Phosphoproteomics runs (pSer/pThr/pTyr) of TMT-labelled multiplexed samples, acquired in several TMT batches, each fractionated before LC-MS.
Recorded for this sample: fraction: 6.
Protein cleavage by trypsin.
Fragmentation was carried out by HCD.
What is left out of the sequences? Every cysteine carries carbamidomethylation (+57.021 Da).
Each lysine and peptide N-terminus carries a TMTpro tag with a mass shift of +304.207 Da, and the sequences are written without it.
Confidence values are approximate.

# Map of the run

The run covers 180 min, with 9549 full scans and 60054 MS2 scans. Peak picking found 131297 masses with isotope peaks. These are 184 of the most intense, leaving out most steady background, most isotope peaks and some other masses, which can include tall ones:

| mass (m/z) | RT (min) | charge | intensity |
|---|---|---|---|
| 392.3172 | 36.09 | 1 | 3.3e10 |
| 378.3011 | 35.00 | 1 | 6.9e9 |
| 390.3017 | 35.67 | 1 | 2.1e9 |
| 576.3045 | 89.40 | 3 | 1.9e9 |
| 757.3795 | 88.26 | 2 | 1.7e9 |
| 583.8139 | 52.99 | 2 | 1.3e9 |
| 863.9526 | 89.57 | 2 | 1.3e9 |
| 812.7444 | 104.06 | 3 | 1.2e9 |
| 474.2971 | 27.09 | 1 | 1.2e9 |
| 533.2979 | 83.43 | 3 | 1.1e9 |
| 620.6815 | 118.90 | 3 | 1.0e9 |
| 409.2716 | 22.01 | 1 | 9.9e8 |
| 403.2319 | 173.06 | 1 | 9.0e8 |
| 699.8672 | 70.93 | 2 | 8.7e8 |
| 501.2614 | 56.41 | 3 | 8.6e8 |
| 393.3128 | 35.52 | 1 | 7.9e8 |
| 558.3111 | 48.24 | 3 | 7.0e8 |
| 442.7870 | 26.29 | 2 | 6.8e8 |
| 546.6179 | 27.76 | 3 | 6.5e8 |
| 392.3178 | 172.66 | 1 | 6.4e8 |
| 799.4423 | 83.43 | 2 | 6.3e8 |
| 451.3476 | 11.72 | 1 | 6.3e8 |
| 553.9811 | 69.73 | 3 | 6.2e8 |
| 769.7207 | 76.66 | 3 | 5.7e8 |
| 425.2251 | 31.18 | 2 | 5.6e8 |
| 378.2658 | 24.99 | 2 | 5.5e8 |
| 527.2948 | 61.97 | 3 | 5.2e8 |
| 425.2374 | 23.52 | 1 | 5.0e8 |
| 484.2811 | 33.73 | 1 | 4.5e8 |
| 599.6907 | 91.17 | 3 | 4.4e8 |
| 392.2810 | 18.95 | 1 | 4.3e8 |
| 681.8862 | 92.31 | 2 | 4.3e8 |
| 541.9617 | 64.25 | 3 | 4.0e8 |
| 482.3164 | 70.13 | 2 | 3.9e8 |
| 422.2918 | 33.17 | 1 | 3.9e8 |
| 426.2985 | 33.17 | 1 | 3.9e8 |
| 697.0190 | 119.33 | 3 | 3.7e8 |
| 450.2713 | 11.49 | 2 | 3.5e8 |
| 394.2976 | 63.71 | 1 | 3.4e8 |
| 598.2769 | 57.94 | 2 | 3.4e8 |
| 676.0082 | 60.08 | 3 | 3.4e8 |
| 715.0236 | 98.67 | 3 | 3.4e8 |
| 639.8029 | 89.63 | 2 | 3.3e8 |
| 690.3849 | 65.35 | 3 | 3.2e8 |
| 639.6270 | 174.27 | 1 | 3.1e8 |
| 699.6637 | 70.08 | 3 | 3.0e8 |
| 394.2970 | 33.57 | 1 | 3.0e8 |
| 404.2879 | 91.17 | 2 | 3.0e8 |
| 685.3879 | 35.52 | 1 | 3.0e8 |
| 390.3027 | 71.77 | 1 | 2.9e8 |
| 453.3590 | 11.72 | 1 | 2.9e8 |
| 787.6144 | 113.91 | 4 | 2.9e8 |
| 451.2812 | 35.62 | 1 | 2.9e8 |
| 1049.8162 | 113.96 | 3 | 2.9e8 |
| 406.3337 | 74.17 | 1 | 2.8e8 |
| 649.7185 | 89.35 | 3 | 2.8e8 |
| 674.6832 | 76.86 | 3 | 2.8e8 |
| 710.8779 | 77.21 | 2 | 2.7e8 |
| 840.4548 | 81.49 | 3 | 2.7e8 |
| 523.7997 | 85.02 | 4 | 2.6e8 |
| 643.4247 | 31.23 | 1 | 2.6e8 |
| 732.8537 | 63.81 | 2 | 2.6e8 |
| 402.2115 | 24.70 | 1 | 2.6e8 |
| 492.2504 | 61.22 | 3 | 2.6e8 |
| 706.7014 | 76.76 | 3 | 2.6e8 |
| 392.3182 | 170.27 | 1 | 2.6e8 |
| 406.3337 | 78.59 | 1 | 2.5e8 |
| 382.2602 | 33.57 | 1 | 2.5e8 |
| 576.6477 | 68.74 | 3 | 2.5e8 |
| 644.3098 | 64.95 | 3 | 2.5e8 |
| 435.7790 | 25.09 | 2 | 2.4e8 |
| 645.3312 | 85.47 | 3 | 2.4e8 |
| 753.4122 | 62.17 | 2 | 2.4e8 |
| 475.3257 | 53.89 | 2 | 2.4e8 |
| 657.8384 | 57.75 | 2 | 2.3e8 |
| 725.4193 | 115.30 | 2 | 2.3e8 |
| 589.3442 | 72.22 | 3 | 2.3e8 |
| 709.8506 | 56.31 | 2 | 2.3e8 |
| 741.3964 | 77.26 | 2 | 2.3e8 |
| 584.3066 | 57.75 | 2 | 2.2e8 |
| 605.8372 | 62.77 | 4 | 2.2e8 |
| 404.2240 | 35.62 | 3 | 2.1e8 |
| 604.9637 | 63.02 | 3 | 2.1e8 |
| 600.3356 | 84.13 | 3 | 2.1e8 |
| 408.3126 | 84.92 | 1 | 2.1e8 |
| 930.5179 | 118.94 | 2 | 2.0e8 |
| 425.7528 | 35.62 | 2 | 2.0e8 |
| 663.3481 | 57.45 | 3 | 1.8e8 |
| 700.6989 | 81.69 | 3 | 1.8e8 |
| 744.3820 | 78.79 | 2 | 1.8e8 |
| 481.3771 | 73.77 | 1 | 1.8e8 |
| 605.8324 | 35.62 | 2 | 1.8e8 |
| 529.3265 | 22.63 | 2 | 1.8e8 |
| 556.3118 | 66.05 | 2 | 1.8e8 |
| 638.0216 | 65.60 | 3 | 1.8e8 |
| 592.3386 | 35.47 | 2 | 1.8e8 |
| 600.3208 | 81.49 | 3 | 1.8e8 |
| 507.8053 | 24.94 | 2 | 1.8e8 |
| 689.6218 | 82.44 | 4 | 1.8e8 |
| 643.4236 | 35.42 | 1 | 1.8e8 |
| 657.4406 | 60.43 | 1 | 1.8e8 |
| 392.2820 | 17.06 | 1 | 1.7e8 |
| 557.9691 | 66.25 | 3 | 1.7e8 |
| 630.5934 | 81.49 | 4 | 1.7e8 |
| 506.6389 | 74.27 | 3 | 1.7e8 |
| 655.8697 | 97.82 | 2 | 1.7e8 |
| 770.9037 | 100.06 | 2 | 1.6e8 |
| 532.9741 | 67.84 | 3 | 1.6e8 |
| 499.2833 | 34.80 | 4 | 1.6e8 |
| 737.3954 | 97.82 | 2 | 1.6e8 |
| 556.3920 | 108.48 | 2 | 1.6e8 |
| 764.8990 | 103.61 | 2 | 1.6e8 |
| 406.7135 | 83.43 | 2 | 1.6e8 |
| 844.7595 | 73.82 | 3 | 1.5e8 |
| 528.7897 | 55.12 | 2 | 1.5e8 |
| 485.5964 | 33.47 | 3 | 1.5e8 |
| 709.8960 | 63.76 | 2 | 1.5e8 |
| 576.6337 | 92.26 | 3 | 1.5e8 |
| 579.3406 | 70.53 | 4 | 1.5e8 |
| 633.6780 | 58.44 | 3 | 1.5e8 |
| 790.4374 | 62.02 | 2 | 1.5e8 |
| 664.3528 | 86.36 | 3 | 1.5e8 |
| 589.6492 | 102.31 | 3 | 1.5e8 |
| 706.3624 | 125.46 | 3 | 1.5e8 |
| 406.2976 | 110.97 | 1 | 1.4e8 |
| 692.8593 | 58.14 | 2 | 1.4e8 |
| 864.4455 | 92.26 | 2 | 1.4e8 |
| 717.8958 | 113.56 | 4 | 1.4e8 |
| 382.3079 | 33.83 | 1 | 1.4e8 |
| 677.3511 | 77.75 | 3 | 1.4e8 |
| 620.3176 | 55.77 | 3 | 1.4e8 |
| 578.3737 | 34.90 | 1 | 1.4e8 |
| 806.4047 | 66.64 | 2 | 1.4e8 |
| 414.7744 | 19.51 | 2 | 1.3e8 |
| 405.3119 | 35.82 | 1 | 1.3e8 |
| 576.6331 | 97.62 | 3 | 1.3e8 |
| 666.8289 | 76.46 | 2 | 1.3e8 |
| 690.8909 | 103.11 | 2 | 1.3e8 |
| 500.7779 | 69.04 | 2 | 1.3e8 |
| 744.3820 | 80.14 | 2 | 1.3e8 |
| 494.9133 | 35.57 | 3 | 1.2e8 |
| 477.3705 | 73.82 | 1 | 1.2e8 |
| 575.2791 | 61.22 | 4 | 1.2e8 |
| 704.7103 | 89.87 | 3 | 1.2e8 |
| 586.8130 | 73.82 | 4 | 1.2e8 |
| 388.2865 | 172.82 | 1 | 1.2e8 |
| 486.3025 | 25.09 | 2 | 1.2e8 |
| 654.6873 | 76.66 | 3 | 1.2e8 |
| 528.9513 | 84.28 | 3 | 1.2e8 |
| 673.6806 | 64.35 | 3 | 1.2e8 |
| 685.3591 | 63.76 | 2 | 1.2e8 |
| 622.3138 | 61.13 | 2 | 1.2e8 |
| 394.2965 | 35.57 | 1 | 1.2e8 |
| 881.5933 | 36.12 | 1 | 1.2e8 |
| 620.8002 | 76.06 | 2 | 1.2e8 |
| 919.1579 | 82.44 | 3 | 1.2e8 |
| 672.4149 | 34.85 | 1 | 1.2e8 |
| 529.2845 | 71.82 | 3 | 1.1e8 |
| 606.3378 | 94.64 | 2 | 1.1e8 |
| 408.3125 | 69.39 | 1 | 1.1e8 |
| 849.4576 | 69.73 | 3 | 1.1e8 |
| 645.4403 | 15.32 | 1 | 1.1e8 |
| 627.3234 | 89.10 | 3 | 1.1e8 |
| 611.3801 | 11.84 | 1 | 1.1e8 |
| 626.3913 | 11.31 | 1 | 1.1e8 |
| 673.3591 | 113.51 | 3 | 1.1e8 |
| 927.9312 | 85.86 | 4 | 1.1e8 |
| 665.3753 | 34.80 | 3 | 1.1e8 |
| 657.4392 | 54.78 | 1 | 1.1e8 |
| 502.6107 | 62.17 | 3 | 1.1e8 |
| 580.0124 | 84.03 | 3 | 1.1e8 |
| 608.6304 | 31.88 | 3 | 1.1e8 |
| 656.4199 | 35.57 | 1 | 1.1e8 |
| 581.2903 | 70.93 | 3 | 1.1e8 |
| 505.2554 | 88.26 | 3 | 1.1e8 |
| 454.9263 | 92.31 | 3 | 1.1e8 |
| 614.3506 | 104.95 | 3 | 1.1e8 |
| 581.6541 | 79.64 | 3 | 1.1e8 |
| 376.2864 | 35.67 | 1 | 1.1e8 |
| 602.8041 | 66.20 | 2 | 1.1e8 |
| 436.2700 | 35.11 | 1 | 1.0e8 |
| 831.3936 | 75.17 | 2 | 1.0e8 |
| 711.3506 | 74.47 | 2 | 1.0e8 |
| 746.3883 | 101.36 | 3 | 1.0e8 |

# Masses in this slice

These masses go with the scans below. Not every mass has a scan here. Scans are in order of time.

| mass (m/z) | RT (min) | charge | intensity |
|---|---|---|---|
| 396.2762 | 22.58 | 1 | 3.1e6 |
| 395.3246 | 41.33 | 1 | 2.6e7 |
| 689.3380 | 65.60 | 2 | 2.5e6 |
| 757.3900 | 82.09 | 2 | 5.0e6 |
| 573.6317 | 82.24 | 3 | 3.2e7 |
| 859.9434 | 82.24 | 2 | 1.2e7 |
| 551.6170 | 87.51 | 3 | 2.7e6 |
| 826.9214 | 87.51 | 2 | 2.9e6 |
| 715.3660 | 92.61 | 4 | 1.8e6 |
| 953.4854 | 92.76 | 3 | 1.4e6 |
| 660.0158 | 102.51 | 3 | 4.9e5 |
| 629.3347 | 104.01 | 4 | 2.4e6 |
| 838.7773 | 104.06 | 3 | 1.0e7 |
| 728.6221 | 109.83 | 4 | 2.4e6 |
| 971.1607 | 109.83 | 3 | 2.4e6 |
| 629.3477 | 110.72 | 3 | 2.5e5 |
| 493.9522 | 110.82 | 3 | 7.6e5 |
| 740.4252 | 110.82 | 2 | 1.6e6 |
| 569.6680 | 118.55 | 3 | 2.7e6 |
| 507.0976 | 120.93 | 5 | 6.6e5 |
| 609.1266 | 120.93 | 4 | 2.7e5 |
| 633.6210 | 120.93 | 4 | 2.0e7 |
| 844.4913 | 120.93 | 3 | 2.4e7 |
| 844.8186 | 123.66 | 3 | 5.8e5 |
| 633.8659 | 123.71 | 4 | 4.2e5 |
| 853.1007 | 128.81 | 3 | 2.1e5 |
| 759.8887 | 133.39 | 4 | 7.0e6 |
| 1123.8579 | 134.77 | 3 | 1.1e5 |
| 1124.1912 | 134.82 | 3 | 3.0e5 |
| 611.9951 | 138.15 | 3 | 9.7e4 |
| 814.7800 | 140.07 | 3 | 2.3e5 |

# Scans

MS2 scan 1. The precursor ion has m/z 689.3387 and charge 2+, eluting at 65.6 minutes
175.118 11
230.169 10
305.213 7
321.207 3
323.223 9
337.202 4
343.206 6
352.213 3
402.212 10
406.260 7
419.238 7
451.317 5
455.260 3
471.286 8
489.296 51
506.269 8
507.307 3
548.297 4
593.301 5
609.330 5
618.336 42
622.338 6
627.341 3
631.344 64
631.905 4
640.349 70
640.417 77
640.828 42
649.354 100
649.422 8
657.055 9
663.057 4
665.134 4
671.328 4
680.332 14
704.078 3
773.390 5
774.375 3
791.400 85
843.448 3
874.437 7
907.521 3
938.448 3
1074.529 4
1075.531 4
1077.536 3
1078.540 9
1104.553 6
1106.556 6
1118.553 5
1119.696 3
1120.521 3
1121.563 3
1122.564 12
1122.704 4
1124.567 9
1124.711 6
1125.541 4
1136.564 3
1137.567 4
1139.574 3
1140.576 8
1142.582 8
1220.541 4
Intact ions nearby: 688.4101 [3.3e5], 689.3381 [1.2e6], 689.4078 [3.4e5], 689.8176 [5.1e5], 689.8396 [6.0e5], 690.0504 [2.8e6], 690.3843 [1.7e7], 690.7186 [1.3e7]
Top candidate: TT(+79.97)PTSSPFR - 0.99
Marked peaks:
175.12  y(1)
305.21  cleaved tag
402.21  y(3)-NH3
406.26  b(1)
419.24  y(3)
489.30  b(2)-H3PO4
506.27  y(4)
593.30  y(5)
640.35  p-H3PO4++
680.33  p-H2O++
773.39  y(7)-H2O
774.38  y(7)-NH3
791.40  y(7)
874.44  y(8)-H3PO4

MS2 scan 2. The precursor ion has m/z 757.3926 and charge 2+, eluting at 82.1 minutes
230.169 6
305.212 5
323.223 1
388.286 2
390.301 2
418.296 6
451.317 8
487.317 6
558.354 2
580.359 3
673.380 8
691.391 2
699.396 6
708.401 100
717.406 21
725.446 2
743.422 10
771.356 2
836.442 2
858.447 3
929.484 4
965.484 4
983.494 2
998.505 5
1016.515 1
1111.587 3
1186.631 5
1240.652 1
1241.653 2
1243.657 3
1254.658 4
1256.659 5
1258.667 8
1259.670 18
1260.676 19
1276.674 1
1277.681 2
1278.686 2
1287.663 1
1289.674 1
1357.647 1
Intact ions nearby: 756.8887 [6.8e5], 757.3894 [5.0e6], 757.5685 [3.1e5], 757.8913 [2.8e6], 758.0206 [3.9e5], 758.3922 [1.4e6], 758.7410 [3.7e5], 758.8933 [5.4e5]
Top candidate: unassigned

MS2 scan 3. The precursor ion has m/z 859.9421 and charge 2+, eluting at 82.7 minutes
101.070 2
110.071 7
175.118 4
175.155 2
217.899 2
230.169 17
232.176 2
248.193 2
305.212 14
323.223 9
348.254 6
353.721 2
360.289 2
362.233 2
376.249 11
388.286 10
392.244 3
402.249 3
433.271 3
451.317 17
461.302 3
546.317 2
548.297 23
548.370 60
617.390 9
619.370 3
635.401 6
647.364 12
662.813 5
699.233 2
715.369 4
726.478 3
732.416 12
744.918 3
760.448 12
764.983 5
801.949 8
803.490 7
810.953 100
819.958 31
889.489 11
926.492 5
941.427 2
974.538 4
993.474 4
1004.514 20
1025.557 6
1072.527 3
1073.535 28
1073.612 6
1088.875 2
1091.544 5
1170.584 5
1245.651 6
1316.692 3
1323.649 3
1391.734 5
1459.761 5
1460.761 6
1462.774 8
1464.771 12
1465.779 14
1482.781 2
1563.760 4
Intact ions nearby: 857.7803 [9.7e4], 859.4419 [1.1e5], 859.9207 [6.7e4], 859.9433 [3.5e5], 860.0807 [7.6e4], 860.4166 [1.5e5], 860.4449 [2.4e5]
Top candidate: AGDVLEDS(+79.97)PK - 0.99
Marked peaks:
305.21  cleaved tag
348.25  a(1)
376.25  b(1)
433.27  b(2)
451.32  y(1)
548.30  b(3)
548.37  y(2)
617.39  y(3)-H3PO4
619.37  a(4)
647.36  b(4)
715.37  y(3)
732.42  y(4)-H3PO4
760.45  b(5)
810.95  p-H3PO4++
889.49  b(6)
941.43  y(5)-H2O
974.54  y(6)-H3PO4
1004.51  b(7)
1072.53  y(6)
1073.54  b(8)-H3PO4
1073.61  y(7)-H3PO4
1170.58  b(9)-H3PO4
1245.65  y(9)-H3PO4

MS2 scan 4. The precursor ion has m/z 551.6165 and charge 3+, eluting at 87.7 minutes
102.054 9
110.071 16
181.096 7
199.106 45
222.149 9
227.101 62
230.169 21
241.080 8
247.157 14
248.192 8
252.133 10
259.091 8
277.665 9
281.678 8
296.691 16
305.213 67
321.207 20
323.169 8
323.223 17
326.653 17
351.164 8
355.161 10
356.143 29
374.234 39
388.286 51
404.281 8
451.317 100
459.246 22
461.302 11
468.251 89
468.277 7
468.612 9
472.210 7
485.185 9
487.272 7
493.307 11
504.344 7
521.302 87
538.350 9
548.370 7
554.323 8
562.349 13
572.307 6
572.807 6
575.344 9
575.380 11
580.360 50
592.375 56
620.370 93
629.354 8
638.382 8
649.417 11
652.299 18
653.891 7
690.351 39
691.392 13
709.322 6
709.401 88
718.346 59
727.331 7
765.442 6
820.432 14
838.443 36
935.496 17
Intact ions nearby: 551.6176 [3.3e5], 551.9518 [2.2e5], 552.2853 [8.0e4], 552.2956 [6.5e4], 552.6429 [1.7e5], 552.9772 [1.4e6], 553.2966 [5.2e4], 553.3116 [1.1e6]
Top candidate: S(+79.97)FVPEEEK - 0.99
Marked peaks:
102.05  Imm-E
199.11  internal PE-CO
227.10  internal PE
241.08  internal EE-H2O
259.09  internal EE
281.68  y(2)-H2O++
305.21  cleaved tag
356.14  internal PEE
451.32  y(1)
459.25  y(5)-H2O++
468.25  y(5)++
472.21  b(1)
485.19  internal PEEE
521.30  b(2)-H3PO4
562.35  y(2)-H2O
580.36  y(2)
620.37  b(3)-H3PO4
690.35  a(3)
691.39  y(3)-H2O
709.40  y(3)
718.35  b(3)
820.43  y(4)-H2O
838.44  y(4)
935.50  y(5)

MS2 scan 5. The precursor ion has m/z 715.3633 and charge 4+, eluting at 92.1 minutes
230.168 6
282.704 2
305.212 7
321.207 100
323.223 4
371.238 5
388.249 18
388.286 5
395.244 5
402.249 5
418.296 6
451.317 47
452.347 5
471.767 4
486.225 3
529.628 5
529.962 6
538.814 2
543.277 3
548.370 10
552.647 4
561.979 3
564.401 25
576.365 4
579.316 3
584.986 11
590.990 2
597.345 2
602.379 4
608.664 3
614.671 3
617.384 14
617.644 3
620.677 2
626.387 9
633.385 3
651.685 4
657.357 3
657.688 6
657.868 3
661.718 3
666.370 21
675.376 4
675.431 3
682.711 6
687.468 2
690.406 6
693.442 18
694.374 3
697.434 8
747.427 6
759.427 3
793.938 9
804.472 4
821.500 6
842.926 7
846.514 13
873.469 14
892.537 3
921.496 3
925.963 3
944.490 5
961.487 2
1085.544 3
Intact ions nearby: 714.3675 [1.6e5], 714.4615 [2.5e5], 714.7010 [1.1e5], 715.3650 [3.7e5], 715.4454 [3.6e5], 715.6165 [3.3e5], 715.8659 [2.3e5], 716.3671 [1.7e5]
Top candidate: LGTGGGGS(+79.97)PDKS(+79.97)PSAQELK - 0.95
Marked peaks:
282.70  y(2)++
305.21  cleaved tag
402.25  y(4)-H2O++
418.30  b(1)
451.32  y(1)
538.81  y(7)++
548.37  a(3)
564.40  y(2)
576.37  b(3)
633.39  b(4)
675.43  y(3)-H2O
690.41  b(5)
693.44  y(3)
747.43  b(6)
759.43  b(11)-H3PO4++
804.47  y(4)-NH3
821.50  y(4)
842.93  b(12)-H3PO4++
873.47  b(8)-H3PO4
892.54  y(5)
1085.54  b(10)-H3PO4

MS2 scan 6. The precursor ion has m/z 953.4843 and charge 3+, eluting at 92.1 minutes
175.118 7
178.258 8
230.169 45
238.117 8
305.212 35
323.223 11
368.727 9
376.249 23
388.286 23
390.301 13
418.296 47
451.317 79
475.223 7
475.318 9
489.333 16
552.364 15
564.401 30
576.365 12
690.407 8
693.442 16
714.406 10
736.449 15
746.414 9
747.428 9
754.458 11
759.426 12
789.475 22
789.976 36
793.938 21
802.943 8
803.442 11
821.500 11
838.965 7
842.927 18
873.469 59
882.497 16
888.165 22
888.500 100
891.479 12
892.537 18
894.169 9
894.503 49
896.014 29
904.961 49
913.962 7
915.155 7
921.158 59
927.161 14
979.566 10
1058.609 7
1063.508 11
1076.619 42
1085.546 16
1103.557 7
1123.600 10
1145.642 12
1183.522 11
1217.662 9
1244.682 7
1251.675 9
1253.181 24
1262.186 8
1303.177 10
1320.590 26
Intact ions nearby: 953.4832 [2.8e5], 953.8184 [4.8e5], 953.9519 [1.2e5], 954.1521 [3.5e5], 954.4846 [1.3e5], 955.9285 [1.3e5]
Same neutral mass as scan 5, in a different charge state and at about the same time. The peaks in common include that scan's b(3), b(5), b(6), y(1), y(2), y(3), y(4) and y(5).
Top candidate: LGTGGGGS(+79.97)PDKS(+79.97)PSAQELK - 0.90
Marked peaks:
305.21  cleaved tag
390.30  a(1)
418.30  b(1)
451.32  y(1)
475.32  b(2)
564.40  y(2)
576.37  b(3)
690.41  b(5)
693.44  y(3)
747.43  b(6)
759.43  b(11)-H3PO4++
789.48  y(9)-H3PO4++
789.98  y(9)-H3PO4++ M+1
821.50  y(4)
842.93  b(12)-H3PO4++
873.47  b(8)-H3PO4
892.54  y(5)
979.57  y(6)
1058.61  y(7)-H2O
1076.62  y(7)
1085.55  b(10)-H3PO4
1145.64  y(8)-H3PO4
1183.52  b(10)

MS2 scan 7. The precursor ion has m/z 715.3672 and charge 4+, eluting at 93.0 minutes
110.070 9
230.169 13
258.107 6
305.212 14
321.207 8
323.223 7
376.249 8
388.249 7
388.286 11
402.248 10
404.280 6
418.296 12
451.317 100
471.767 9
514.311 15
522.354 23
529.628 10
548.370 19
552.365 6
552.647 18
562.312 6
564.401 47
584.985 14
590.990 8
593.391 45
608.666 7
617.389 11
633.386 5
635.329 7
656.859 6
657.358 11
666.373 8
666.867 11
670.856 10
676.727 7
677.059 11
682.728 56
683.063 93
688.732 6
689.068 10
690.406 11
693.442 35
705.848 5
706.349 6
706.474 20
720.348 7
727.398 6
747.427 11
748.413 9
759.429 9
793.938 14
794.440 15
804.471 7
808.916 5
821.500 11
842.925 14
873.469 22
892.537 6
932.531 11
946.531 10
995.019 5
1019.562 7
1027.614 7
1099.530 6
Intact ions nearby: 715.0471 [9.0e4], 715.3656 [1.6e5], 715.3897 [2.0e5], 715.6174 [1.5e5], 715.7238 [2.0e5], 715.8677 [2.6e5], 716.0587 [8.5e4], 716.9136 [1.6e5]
The same neutral mass as scan 6, at another charge. Shared peaks include scan 6's b(1), b(5), b(6), y(1), y(2), y(3), y(4) and y(5).
Top candidate: LGTGGGGS(+79.97)PDKS(+79.97)PSAQELK - 0.90
Marked peaks:
305.21  cleaved tag
402.25  y(4)-H2O++
418.30  b(1)
451.32  y(1)
548.37  a(3)
564.40  y(2)
633.39  b(4)
690.41  b(5)
693.44  y(3)
747.43  b(6)
759.43  b(11)-H3PO4++
804.47  y(4)-NH3
821.50  y(4)
842.93  b(12)-H3PO4++
873.47  b(8)-H3PO4
892.54  y(5)

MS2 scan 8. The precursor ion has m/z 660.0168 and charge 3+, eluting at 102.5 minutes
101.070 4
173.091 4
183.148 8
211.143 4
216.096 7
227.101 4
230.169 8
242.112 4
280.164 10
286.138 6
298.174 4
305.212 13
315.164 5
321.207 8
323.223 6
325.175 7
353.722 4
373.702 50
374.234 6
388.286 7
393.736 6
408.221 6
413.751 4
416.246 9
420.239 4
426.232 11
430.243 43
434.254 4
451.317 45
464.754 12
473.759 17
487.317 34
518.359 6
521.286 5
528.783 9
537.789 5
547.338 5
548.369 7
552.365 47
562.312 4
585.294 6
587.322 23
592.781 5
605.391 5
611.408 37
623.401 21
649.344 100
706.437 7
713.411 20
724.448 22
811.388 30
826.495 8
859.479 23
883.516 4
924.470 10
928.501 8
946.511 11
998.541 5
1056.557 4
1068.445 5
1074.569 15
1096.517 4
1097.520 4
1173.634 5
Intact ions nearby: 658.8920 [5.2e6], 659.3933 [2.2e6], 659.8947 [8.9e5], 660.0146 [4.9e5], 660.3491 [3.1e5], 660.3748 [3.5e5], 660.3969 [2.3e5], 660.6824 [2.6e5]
Top candidate: S(+79.97)LPELGDSATATK - 0.98
Marked peaks:
286.14  internal LGD
305.21  cleaved tag
353.72  y(4)-H2O++
451.32  y(1)
487.32  b(2)-H3PO4
552.37  y(2)
585.29  b(2)
605.39  y(3)-H2O
623.40  y(3)
706.44  y(4)-H2O
713.41  b(4)-H3PO4
724.45  y(4)
811.39  b(4)
826.50  b(5)-H3PO4
883.52  b(6)-H3PO4
924.47  b(5)
998.54  b(7)-H3PO4
1096.52  b(7)
1097.52  b(7) M+1

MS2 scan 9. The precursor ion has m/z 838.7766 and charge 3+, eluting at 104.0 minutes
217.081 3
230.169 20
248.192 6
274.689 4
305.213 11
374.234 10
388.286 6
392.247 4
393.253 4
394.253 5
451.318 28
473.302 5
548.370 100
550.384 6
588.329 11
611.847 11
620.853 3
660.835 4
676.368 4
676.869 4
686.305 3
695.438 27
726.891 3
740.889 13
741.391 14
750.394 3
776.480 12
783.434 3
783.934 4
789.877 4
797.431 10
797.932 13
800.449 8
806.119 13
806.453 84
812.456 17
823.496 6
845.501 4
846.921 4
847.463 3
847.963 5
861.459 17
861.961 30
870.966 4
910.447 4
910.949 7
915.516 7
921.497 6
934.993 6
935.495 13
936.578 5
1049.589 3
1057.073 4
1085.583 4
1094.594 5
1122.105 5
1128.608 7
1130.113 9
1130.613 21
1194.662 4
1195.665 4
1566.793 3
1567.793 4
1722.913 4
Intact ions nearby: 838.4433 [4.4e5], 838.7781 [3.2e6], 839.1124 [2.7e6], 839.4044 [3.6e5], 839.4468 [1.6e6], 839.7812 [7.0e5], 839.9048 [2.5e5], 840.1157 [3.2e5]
Top candidate: S(+79.97)VDKSDEELQFPK - 0.98
Marked peaks:
274.69  y(2)++
305.21  cleaved tag
451.32  y(1)
473.30  b(2)-H3PO4
548.37  y(2)
588.33  b(3)-H3PO4
611.85  b(6)-H3PO4++
660.84  b(6)++
676.37  b(7)-H3PO4++
676.87  b(7)-H3PO4++ M+1
686.31  b(3)
695.44  y(3)
740.89  b(8)-H3PO4++
741.39  b(8)-H3PO4++ M+1
750.39  internal DKSD
789.88  b(8)++
797.43  b(9)-H3PO4++
797.93  b(9)-H3PO4++ M+1
806.12  p-H3PO4+++
823.50  y(4)
861.46  b(10)-H3PO4++
861.96  b(10)-H3PO4++ M+1
910.45  b(10)++
910.95  b(10)++ M+1
934.99  b(11)-H3PO4++
935.50  b(11)-H3PO4++ M+1
936.58  y(5)
1194.66  y(7)
1195.67  y(7) M+1

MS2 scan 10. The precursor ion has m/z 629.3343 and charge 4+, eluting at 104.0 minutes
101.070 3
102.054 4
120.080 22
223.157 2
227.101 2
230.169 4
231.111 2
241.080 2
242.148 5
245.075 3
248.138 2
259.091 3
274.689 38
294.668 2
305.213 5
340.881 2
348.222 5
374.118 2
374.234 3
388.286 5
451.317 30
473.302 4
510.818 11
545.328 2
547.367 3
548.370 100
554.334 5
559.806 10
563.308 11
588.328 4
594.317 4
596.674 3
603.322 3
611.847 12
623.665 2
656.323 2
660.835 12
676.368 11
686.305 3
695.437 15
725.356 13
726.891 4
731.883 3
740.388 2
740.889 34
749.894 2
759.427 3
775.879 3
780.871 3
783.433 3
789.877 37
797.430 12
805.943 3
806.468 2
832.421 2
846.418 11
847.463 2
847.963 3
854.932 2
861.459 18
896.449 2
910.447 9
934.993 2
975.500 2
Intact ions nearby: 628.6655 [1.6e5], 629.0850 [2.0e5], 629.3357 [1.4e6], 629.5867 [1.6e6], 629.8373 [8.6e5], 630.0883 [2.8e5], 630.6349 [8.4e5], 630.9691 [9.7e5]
The same neutral mass as scan 9, at another charge and at about the same time. Shared peaks include scan 9's b(3), b(6)++, b(8)++, b(10)++, y(1), y(2), y(2)++ and y(3).
Top candidate: S(+79.97)VDKSDEELQFPK - 0.99
Marked peaks:
101.07  Imm-Q
102.05  Imm-E
120.08  Imm-F
241.08  internal EE-H2O
242.15  internal LQ
245.08  internal DE
259.09  internal EE
274.69  y(2)++
305.21  cleaved tag
348.22  y(3)++
374.12  internal DEE
451.32  y(1)
473.30  b(2)-H3PO4
510.82  b(4)-H3PO4++
548.37  y(2)
554.33  b(5)-H3PO4++
559.81  b(4)++
588.33  b(3)-H3PO4
594.32  b(5)-H2O++
603.32  b(5)++
611.85  b(6)-H3PO4++
660.84  b(6)++
676.37  b(7)-H3PO4++
686.31  b(3)
695.44  y(3)
725.36  b(7)++
740.89  b(8)-H3PO4++
780.87  b(8)-H2O++
789.88  b(8)++
797.43  b(9)-H3PO4++
806.47  y(4)-NH3
846.42  b(9)++
861.46  b(10)-H3PO4++
910.45  b(10)++
934.99  b(11)-H3PO4++

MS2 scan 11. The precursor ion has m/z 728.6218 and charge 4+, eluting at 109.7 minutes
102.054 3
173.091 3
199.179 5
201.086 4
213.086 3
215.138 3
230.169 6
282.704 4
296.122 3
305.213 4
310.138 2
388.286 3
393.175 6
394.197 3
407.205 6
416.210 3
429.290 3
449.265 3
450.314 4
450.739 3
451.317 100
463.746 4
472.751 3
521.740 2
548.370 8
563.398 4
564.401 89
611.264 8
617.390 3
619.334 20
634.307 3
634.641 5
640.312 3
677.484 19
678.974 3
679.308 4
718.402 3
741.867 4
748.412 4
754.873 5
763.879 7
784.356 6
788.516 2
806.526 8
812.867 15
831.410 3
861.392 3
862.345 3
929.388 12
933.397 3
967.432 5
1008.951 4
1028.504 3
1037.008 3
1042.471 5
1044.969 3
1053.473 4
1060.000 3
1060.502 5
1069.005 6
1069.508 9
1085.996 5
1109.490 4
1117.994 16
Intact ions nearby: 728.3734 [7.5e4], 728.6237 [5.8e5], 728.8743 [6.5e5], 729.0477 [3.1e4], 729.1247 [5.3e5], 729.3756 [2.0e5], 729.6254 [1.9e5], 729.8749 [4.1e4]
Top candidate: GSTS(+79.97)PDLLM(+15.99)HQGPPDTAEIIK - 0.85 or GST(+79.97)SPDLLM(+15.99)HQGPPDTAEIIK - 0.15
The site of the modification is ambiguous.
Marked peaks (best match):
102.05  Imm-E
173.09  internal TA
201.09  internal AE
213.09  internal PD
282.70  y(2)++
305.21  cleaved tag
310.14  internal PPD
449.27  b(2)
451.32  y(1)
564.40  y(2)
611.26  internal PPDTAE
619.33  b(4)-H3PO4
677.48  y(3)
763.88  b(12)-H3PO4++
784.36  b(11)++
788.52  y(4)-H2O
806.53  y(4)
812.87  b(12)++
831.41  b(6)-H3PO4
861.39  b(13)++
929.39  b(6)
967.43  b(15)++
1008.95  b(16)-H2O++
1042.47  b(7)
1044.97  b(17)-NH3++
1053.47  b(17)++
1069.01  b(18)-H3PO4++
1069.51  b(18)-H3PO4++ M+1
1109.49  b(18)-NH3++
1117.99  b(18)++

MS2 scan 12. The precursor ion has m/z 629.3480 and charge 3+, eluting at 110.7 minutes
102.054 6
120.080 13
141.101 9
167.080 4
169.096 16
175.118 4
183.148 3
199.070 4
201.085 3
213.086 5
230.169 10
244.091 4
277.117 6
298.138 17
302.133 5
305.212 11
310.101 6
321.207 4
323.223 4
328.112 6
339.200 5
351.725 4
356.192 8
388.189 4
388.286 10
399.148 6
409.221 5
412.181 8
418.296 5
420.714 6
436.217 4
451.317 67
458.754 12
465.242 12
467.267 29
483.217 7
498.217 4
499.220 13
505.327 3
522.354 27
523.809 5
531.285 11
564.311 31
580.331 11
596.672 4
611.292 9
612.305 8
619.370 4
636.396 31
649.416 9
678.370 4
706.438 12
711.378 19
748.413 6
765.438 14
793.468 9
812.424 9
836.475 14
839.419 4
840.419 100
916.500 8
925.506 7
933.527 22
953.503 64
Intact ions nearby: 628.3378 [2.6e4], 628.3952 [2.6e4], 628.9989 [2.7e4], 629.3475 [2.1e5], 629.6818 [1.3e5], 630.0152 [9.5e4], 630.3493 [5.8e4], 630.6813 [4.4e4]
Top candidate: CVFELPAENAK - 0.99
Marked peaks:
102.05  Imm-E
120.08  Imm-F
141.10  internal PA-CO
169.10  internal PA
201.09  internal AE
244.09  internal EN
277.12  internal FE
298.14  internal PAE
305.21  cleaved tag
412.18  internal PAEN
451.32  y(1)
458.75  y(6)-NH3++
465.24  b(1)
467.27  y(6)++
483.22  internal PAENA
505.33  y(2)-NH3
522.35  y(2)
523.81  y(7)++
564.31  b(2)
619.37  y(3)-NH3
636.40  y(3)
711.38  b(3)
748.41  y(4)-NH3
765.44  y(4)
812.42  a(4)
836.48  y(5)
840.42  b(4)
916.50  y(6)-NH3
925.51  a(5)
933.53  y(6)
953.50  b(5)

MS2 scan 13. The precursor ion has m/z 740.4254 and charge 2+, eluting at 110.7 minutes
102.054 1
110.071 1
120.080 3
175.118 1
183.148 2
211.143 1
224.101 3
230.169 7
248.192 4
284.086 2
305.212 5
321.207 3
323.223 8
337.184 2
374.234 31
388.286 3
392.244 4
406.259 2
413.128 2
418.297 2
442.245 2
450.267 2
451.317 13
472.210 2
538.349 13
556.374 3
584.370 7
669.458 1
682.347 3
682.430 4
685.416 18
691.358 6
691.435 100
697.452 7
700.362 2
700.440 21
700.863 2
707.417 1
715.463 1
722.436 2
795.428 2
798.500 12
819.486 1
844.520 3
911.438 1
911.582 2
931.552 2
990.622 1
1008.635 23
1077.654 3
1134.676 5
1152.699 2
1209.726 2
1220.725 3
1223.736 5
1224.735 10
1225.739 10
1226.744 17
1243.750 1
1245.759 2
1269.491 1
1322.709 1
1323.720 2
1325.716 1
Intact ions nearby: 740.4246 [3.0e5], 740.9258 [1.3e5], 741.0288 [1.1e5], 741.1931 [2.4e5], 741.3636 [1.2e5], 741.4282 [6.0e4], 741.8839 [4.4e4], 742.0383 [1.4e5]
Top candidate: S(+79.97)PIIFSK - 0.99
Marked peaks:
120.08  Imm-F
183.15  internal PI-CO
211.14  internal PI
305.21  cleaved tag
451.32  y(1)
472.21  b(1)
538.35  y(2)
584.37  b(3)-H3PO4
682.35  b(3)
685.42  y(3)
691.44  p-H3PO4++
697.45  b(4)-H3PO4
795.43  b(4)
798.50  y(4)
844.52  b(5)-H3PO4
911.58  y(5)
931.55  b(6)-H3PO4
990.62  y(6)-H2O
1008.64  y(6)

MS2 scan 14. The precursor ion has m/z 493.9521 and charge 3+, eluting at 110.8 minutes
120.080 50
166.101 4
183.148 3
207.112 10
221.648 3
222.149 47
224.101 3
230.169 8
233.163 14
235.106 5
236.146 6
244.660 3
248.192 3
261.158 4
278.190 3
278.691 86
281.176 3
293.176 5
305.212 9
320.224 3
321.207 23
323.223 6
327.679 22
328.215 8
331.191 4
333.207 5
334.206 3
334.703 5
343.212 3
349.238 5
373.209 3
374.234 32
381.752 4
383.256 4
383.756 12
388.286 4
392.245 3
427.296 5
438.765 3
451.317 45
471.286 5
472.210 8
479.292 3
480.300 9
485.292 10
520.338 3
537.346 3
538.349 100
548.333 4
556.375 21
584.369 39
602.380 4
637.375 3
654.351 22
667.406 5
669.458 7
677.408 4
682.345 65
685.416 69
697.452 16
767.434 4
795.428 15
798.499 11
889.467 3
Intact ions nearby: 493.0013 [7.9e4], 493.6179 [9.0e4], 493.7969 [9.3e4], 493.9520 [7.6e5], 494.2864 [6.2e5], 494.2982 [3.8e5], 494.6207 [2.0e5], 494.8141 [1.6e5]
The same neutral mass as scan 13, at another charge and at about the same time. Recurring here: scan 13's b(1), b(3), b(4), y(1), y(2), y(3) and y(4).
Top candidate: S(+79.97)PIIFSK - 0.98
Marked peaks:
120.08  Imm-F
207.11  internal FS-CO
233.16  internal IF-CO
235.11  internal FS
261.16  internal IF
305.21  cleaved tag
334.21  y(3)-H2O++
343.21  y(3)++
451.32  y(1)
471.29  b(2)-H3PO4
472.21  b(1)
520.34  y(2)-H2O
538.35  y(2)
584.37  b(3)-H3PO4
654.35  a(3)
667.41  y(3)-H2O
682.35  b(3)
685.42  y(3)
697.45  b(4)-H3PO4
767.43  a(4)
795.43  b(4)
798.50  y(4)

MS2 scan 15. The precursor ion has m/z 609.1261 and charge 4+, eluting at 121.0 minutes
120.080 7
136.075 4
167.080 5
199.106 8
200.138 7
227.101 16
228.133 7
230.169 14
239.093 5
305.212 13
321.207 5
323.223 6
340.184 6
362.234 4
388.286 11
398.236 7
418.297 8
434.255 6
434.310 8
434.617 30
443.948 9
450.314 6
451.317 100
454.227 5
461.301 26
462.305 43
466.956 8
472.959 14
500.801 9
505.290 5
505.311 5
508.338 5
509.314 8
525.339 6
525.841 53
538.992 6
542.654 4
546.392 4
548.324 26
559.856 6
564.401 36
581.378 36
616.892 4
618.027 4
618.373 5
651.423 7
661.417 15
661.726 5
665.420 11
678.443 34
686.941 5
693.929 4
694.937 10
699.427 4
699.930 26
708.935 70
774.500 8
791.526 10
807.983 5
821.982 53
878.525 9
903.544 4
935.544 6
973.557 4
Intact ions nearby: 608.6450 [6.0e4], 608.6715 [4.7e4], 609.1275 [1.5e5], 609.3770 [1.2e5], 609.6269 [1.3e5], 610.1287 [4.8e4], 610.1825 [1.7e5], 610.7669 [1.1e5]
Top candidate: EALKIS(-18.01)PSPELNLK - 0.75 or EALKISPS(-18.01)PELNLK - 0.10
The site of the modification is ambiguous.
Marked peaks (best match):
167.08  internal S(-18.01)P
199.11  internal PE-CO
200.14  internal LN-CO
227.10  internal PE
228.13  internal LN
305.21  cleaved tag
340.18  internal PEL
434.26  b(1)
451.32  y(1)
454.23  internal PELN
500.80  y(6)-NH3++
505.29  b(2)
509.31  y(6)++
525.84  b(4)++
546.39  y(2)-H2O
564.40  y(2)
616.89  b(6)++
618.37  b(3)
661.42  y(3)-NH3
665.42  b(7)++
678.44  y(3)
699.93  b(8)-H2O++
708.94  b(8)++
774.50  y(4)-NH3
791.53  y(4)
821.98  b(10)++
878.53  b(11)++
903.54  y(5)-NH3
935.54  b(12)++

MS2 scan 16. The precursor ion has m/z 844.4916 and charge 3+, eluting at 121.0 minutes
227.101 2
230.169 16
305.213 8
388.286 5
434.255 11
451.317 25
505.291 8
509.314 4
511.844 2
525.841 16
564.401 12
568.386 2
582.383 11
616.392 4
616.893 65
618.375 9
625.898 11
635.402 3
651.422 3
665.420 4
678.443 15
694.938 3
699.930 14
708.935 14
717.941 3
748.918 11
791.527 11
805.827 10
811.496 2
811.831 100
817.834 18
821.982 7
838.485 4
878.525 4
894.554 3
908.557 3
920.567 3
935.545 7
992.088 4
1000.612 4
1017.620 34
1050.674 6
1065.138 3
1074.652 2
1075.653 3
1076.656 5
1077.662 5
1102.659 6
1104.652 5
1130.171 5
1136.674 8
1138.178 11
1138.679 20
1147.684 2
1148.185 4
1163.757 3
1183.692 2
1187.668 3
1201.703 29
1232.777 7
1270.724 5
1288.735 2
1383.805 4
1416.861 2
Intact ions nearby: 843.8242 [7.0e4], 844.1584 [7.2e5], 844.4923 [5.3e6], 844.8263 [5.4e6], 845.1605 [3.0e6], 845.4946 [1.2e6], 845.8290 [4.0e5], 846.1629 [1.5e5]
Top candidate: EALKIS(+79.97)PSPELNLK - 0.99
Marked peaks:
227.10  internal PE
305.21  cleaved tag
434.26  b(1)
451.32  y(1)
505.29  b(2)
509.31  y(6)++
525.84  b(4)++
564.40  y(2)
582.38  b(5)++
616.89  b(6)-H3PO4++
618.38  b(3)
665.42  b(7)-H3PO4++
678.44  y(3)
708.94  b(8)-H3PO4++
748.92  b(8)-H2O++
791.53  y(4)
811.83  p-H3PO4+++
821.98  b(10)-H3PO4++
838.49  p-H2O+++
878.53  b(11)-H3PO4++
908.56  y(11)-H3PO4++
920.57  y(5)
935.55  b(12)-H3PO4++
992.09  b(13)-H3PO4++
1017.62  y(6)
1050.67  b(4)
1104.65  y(7)
1163.76  b(5)
1183.69  y(8)-H2O
1201.70  y(8)
1232.78  b(6)-H3PO4
1270.72  y(9)-H3PO4
1383.81  y(10)-H3PO4
1416.86  b(8)-H3PO4

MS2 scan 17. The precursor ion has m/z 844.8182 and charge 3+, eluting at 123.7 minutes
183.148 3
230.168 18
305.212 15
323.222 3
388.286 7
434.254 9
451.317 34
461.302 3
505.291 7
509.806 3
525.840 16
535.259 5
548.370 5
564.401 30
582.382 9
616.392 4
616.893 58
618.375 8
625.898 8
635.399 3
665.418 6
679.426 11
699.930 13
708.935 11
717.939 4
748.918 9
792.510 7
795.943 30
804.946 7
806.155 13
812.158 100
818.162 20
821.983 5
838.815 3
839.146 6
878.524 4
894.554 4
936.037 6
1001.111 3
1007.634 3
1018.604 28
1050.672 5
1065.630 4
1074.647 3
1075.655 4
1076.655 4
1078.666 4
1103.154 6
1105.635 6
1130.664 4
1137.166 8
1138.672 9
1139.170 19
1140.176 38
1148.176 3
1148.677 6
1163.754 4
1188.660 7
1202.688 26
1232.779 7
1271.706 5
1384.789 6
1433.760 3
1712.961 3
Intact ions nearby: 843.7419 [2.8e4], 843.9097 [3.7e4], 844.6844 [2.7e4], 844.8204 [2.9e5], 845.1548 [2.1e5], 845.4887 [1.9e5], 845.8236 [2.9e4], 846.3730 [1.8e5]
Against scan 16, the neutral mass is about 0.98 Da heavier. Shared peaks include scan 16's b(2), b(3), b(4), b(4)++, b(5), b(5)++, y(1) and y(2). Shifted by that mass, divided by the ion's charge: that scan's y(3) to 679.43, y(4) to 792.51, y(6) to 1018.60, y(6)++ to 509.81.
Top candidate: EALKISPS(+79.97)PELN(+0.98)LK - 0.90
Marked peaks:
305.21  cleaved tag
434.25  b(1)
451.32  y(1)
505.29  b(2)
509.81  y(6)++
525.84  b(4)++
564.40  y(2)
582.38  b(5)++
616.89  b(6)-H2O++
618.38  b(3)
625.90  b(6)++
665.42  b(7)-H2O++
679.43  y(3)
708.94  b(8)-H3PO4++
748.92  b(8)-H2O++
792.51  y(4)
812.16  p-H3PO4+++
821.98  b(10)-H3PO4++
838.82  p-H2O+++
839.15  p-NH3+++
878.52  b(11)-H3PO4++
936.04  b(12)-H3PO4++
1001.11  y(13)-H3PO4++
1018.60  y(6)
1050.67  b(4)
1163.75  b(5)
1232.78  b(6)-H2O
1271.71  y(9)-H3PO4
1384.79  y(10)-H3PO4

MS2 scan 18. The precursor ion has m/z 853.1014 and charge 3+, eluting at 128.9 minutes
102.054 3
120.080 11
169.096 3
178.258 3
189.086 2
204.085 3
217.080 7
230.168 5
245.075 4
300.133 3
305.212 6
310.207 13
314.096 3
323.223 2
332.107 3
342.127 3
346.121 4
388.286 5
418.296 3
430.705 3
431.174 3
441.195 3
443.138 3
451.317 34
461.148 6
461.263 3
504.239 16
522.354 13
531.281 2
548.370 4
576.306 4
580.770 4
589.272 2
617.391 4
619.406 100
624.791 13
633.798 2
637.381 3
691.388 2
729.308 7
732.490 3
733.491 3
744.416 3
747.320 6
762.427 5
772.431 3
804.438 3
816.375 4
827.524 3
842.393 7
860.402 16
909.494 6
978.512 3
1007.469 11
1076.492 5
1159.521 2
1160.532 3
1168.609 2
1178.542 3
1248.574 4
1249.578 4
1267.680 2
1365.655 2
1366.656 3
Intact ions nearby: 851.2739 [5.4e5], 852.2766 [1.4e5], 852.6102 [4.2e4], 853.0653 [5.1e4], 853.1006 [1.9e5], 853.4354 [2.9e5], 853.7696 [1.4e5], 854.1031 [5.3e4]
Top candidate: SS(+79.97)STLFSTAVDTDEIPAK - 0.50 or S(+79.97)SSTLFSTAVDTDEIPAK - 0.35 or SSS(+79.97)TLFSTAVDTDEIPAK - 0.15
The site of the modification is ambiguous.
Marked peaks (best match):
102.05  Imm-E
120.08  Imm-F
169.10  internal PA
189.09  internal ST
217.08  internal DT
245.08  internal DE
305.21  cleaved tag
310.21  y(3)++
314.10  internal DTD-H2O
332.11  internal DTD
346.12  internal TDE
431.17  internal VDTD
451.32  y(1)
461.15  internal DTDE
461.26  b(2)-H3PO4
522.35  y(2)
619.41  y(3)
729.31  b(4)-H2O
732.49  y(4)
747.32  b(4)
762.43  b(5)-H3PO4
842.39  b(5)-H2O
860.40  b(5)
909.49  b(6)-H3PO4
1007.47  b(6)
1076.49  b(7)-H2O
1168.61  b(9)-H3PO4
1248.57  b(9)-H2O
1249.58  b(9)-H2O M+1
1267.68  b(10)-H3PO4
1365.66  b(10)
1366.66  b(10) M+1

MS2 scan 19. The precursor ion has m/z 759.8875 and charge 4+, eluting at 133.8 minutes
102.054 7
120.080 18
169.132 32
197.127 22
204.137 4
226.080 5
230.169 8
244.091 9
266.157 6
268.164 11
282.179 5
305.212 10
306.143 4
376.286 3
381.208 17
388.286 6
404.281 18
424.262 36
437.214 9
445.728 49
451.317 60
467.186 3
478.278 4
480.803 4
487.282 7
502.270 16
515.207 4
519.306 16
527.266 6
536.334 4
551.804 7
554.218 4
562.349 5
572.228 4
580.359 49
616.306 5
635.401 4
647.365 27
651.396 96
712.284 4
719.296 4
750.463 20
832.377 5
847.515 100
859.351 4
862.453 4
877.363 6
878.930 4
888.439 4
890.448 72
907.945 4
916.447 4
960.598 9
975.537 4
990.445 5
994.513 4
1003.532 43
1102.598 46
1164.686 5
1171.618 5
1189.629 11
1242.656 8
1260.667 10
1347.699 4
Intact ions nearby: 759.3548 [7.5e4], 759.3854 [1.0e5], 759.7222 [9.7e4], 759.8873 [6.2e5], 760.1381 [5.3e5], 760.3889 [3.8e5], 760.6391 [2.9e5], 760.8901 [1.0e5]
Top candidate: ALDDDNDEKVSGSSDDLAEK at M+1 - 0.40 or ALDDDN(+0.98)DEKVSGSSDDLAEK - 0.10
The 1 Da shift has two readings: isotope or deamidation.
Marked peaks (best match):
102.05  Imm-E
305.21  cleaved tag
451.32  y(1)
562.35  y(2)-H2O
580.36  y(2)
651.40  y(3)
862.45  b(10)++

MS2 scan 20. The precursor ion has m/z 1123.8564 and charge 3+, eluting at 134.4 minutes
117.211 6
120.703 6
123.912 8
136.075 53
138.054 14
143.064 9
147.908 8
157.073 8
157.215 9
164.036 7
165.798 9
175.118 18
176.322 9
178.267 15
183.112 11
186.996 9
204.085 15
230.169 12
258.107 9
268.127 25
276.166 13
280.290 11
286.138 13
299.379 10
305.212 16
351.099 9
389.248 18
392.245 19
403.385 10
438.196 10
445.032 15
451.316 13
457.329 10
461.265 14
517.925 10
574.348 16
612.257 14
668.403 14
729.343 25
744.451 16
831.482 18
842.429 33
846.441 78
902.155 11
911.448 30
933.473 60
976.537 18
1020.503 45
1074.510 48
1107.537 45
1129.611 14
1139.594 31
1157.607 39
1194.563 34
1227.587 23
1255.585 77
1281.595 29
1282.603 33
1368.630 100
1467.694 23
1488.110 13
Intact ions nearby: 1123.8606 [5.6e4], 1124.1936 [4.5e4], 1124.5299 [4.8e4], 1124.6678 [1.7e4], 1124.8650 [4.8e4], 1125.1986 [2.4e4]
Top candidate: SS(+79.97)LGLSYYPTSSTSSVSSSSSSPSSWLTR - 0.90 or S(+79.97)SLGLSYYPTSSTSSVSSSSSSPSSWLTR - 0.05
The site of the modification is ambiguous.
Marked peaks (best match):
136.08  Imm-Y
175.12  y(1)
268.13  internal PTS-H2O
276.17  y(2)
286.14  internal PTS
305.21  cleaved tag
389.25  y(3)
392.25  b(1)
461.27  b(2)-H3PO4
574.35  b(3)-H3PO4
729.34  b(4)
744.45  b(5)-H3PO4
831.48  b(6)-H3PO4
842.43  b(5)
846.44  y(7)
911.45  b(6)-H2O
933.47  y(8)
1020.50  y(9)
1074.51  b(7)-H2O
1107.54  y(10)
1157.61  b(8)-H3PO4
1194.56  y(11)
1227.59  a(8)
1255.59  b(8)
1281.60  y(12)
1282.60  y(12) M+1
1368.63  y(13)
1467.69  y(14)

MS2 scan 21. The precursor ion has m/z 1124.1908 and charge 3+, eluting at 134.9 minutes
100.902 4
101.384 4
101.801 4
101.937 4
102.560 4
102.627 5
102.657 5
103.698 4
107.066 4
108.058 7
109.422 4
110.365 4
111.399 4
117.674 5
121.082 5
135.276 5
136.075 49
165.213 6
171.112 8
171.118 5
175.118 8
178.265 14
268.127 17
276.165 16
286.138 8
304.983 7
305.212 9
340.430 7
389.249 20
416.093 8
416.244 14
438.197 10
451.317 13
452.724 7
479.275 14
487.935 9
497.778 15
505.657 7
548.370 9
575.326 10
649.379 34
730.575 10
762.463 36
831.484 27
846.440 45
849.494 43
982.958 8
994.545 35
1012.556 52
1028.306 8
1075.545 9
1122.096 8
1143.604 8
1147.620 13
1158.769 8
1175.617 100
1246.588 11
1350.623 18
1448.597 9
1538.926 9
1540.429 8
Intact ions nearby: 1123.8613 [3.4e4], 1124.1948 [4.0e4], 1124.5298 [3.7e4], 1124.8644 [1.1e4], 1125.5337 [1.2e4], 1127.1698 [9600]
Top candidate: SSLGLSYYPTSSTSSVSSSSSS(+79.97)PSSWLTR at M+1 - 0.45 or SSLGLSYYPTSSTSSVSSS(+79.97)SSSPSSWLTR at M+1 - 0.10 or SSLGLSYYPTSSTSSVSSSSS(+79.97)SPSSWLTR at M+1 - 0.10 or SSLGLSYYPTSSTSSVSSSS(+79.97)SSPSSWLTR at M+1 - 0.10
The site of the modification is ambiguous.
Marked peaks (best match):
136.08  Imm-Y
171.11  internal LG
175.12  y(1)
268.13  internal PTS-H2O
276.17  y(2)
286.14  internal PTS
305.21  cleaved tag
389.25  y(3)
479.28  b(2)
575.33  y(4)
649.38  b(4)
762.46  b(5)
831.48  b(6)-H2O
846.44  y(7)
849.49  b(6)
994.55  b(7)-H2O
1012.56  b(7)
1147.62  a(8)
1175.62  b(8)
1350.62  y(13)-H3PO4
1448.60  y(13)

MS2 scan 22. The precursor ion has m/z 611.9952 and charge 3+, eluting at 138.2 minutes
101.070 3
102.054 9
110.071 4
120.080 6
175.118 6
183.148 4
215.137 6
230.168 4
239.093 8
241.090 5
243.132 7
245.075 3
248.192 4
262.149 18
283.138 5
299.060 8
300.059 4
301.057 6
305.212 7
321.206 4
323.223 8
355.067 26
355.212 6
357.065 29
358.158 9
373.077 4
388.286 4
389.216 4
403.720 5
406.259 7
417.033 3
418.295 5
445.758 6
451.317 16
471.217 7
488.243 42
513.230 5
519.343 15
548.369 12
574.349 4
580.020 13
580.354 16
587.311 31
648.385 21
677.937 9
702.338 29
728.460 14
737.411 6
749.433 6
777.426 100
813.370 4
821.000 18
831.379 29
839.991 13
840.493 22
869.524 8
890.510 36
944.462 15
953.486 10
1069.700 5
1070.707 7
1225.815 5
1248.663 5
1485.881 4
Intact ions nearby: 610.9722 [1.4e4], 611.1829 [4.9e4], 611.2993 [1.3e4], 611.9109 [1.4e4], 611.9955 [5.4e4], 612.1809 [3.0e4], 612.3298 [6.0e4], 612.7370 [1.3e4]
Top candidate: TLEEILEDVPESR - 0.99
Marked peaks:
102.05  Imm-E
175.12  y(1)
215.14  internal LE-CO
243.13  internal LE
245.08  internal ED
262.15  y(2)
305.21  cleaved tag
358.16  internal LED
406.26  b(1)
471.22  y(4)-NH3
488.24  y(4)
519.34  b(2)
587.31  y(5)
648.39  b(3)
702.34  y(6)
749.43  a(4)
777.43  b(4)
813.37  y(7)-H2O
831.38  y(7)
890.51  b(5)
944.46  y(8)

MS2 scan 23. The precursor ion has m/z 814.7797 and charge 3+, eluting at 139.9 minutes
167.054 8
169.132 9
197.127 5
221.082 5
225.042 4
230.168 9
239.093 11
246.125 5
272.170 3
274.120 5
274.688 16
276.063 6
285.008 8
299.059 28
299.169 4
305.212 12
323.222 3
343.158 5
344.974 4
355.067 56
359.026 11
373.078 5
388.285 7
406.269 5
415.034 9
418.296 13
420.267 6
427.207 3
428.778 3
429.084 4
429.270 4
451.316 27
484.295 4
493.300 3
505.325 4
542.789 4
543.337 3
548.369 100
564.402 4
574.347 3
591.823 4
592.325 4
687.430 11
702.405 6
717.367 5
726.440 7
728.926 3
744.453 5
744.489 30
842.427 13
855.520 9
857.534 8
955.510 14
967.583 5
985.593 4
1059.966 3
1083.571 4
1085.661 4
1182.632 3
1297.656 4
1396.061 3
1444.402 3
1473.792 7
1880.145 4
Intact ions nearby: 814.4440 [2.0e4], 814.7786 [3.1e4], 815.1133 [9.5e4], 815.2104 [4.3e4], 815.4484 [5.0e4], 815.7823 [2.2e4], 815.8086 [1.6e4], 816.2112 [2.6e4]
Top candidate: LSS(+79.97)IGIQVDCIQPVPK - 0.95
Marked peaks:
169.13  internal PV-CO
197.13  internal PV
246.13  internal CI-CO
274.12  internal CI
274.69  y(2)++
276.06  internal DC
299.17  internal GIQ
305.21  cleaved tag
343.16  internal QVD
418.30  b(1)
451.32  y(1)
505.33  b(2)
548.37  y(2)
574.35  b(3)-H3PO4
687.43  b(4)-H3PO4
744.45  b(5)-H3PO4
744.49  y(4)
842.43  b(5)
855.52  y(5)-NH3
857.53  b(6)-H3PO4
955.51  b(6)
985.59  b(7)-H3PO4
1083.57  b(7)
1182.63  b(8)
1297.66  b(9)

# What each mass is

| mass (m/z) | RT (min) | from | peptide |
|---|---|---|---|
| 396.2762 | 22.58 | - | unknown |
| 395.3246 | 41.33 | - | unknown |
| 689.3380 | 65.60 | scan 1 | TT(+79.97)PTSSPFR |
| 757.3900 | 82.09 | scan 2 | unknown |
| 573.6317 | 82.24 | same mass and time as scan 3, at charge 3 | AGDVLEDS(+79.97)PK |
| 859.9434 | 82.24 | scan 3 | AGDVLEDS(+79.97)PK |
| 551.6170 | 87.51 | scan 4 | S(+79.97)FVPEEEK |
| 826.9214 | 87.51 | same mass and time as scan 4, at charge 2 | S(+79.97)FVPEEEK |
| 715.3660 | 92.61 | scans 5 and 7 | LGTGGGGS(+79.97)PDKS(+79.97)PSAQELK |
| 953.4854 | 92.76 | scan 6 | LGTGGGGS(+79.97)PDKS(+79.97)PSAQELK |
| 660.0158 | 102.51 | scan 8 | S(+79.97)LPELGDSATATK |
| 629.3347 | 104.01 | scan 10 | S(+79.97)VDKSDEELQFPK |
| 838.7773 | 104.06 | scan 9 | S(+79.97)VDKSDEELQFPK |
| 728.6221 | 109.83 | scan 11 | GSTS(+79.97)PDLLM(+15.99)HQGPPDTAEIIK (site uncertain) |
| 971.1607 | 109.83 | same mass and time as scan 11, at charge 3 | GSTS(+79.97)PDLLM(+15.99)HQGPPDTAEIIK (site uncertain) |
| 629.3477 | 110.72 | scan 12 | CVFELPAENAK |
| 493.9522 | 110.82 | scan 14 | S(+79.97)PIIFSK |
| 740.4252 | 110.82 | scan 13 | S(+79.97)PIIFSK |
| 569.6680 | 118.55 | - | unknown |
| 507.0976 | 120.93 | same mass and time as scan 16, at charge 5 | EALKIS(+79.97)PSPELNLK |
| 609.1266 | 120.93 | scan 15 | EALKIS(-18.01)PSPELNLK (site uncertain) |
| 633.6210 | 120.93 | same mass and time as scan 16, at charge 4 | EALKIS(+79.97)PSPELNLK |
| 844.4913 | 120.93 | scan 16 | EALKIS(+79.97)PSPELNLK |
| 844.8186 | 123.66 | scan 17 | EALKISPS(+79.97)PELN(+0.98)LK |
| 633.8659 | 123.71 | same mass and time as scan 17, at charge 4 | EALKISPS(+79.97)PELN(+0.98)LK |
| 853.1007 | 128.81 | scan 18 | SS(+79.97)STLFSTAVDTDEIPAK (site uncertain) |
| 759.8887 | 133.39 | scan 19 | ALDDDNDEKVSGSSDDLAEK at M+1 (only a guess) |
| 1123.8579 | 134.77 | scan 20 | SS(+79.97)LGLSYYPTSSTSSVSSSSSSPSSWLTR (site uncertain) |
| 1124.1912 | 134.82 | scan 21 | SSLGLSYYPTSSTSSVSSSSSS(+79.97)PSSWLTR at M+1 (only a guess) |
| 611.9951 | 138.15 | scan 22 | TLEEILEDVPESR |
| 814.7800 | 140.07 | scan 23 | LSS(+79.97)IGIQVDCIQPVPK |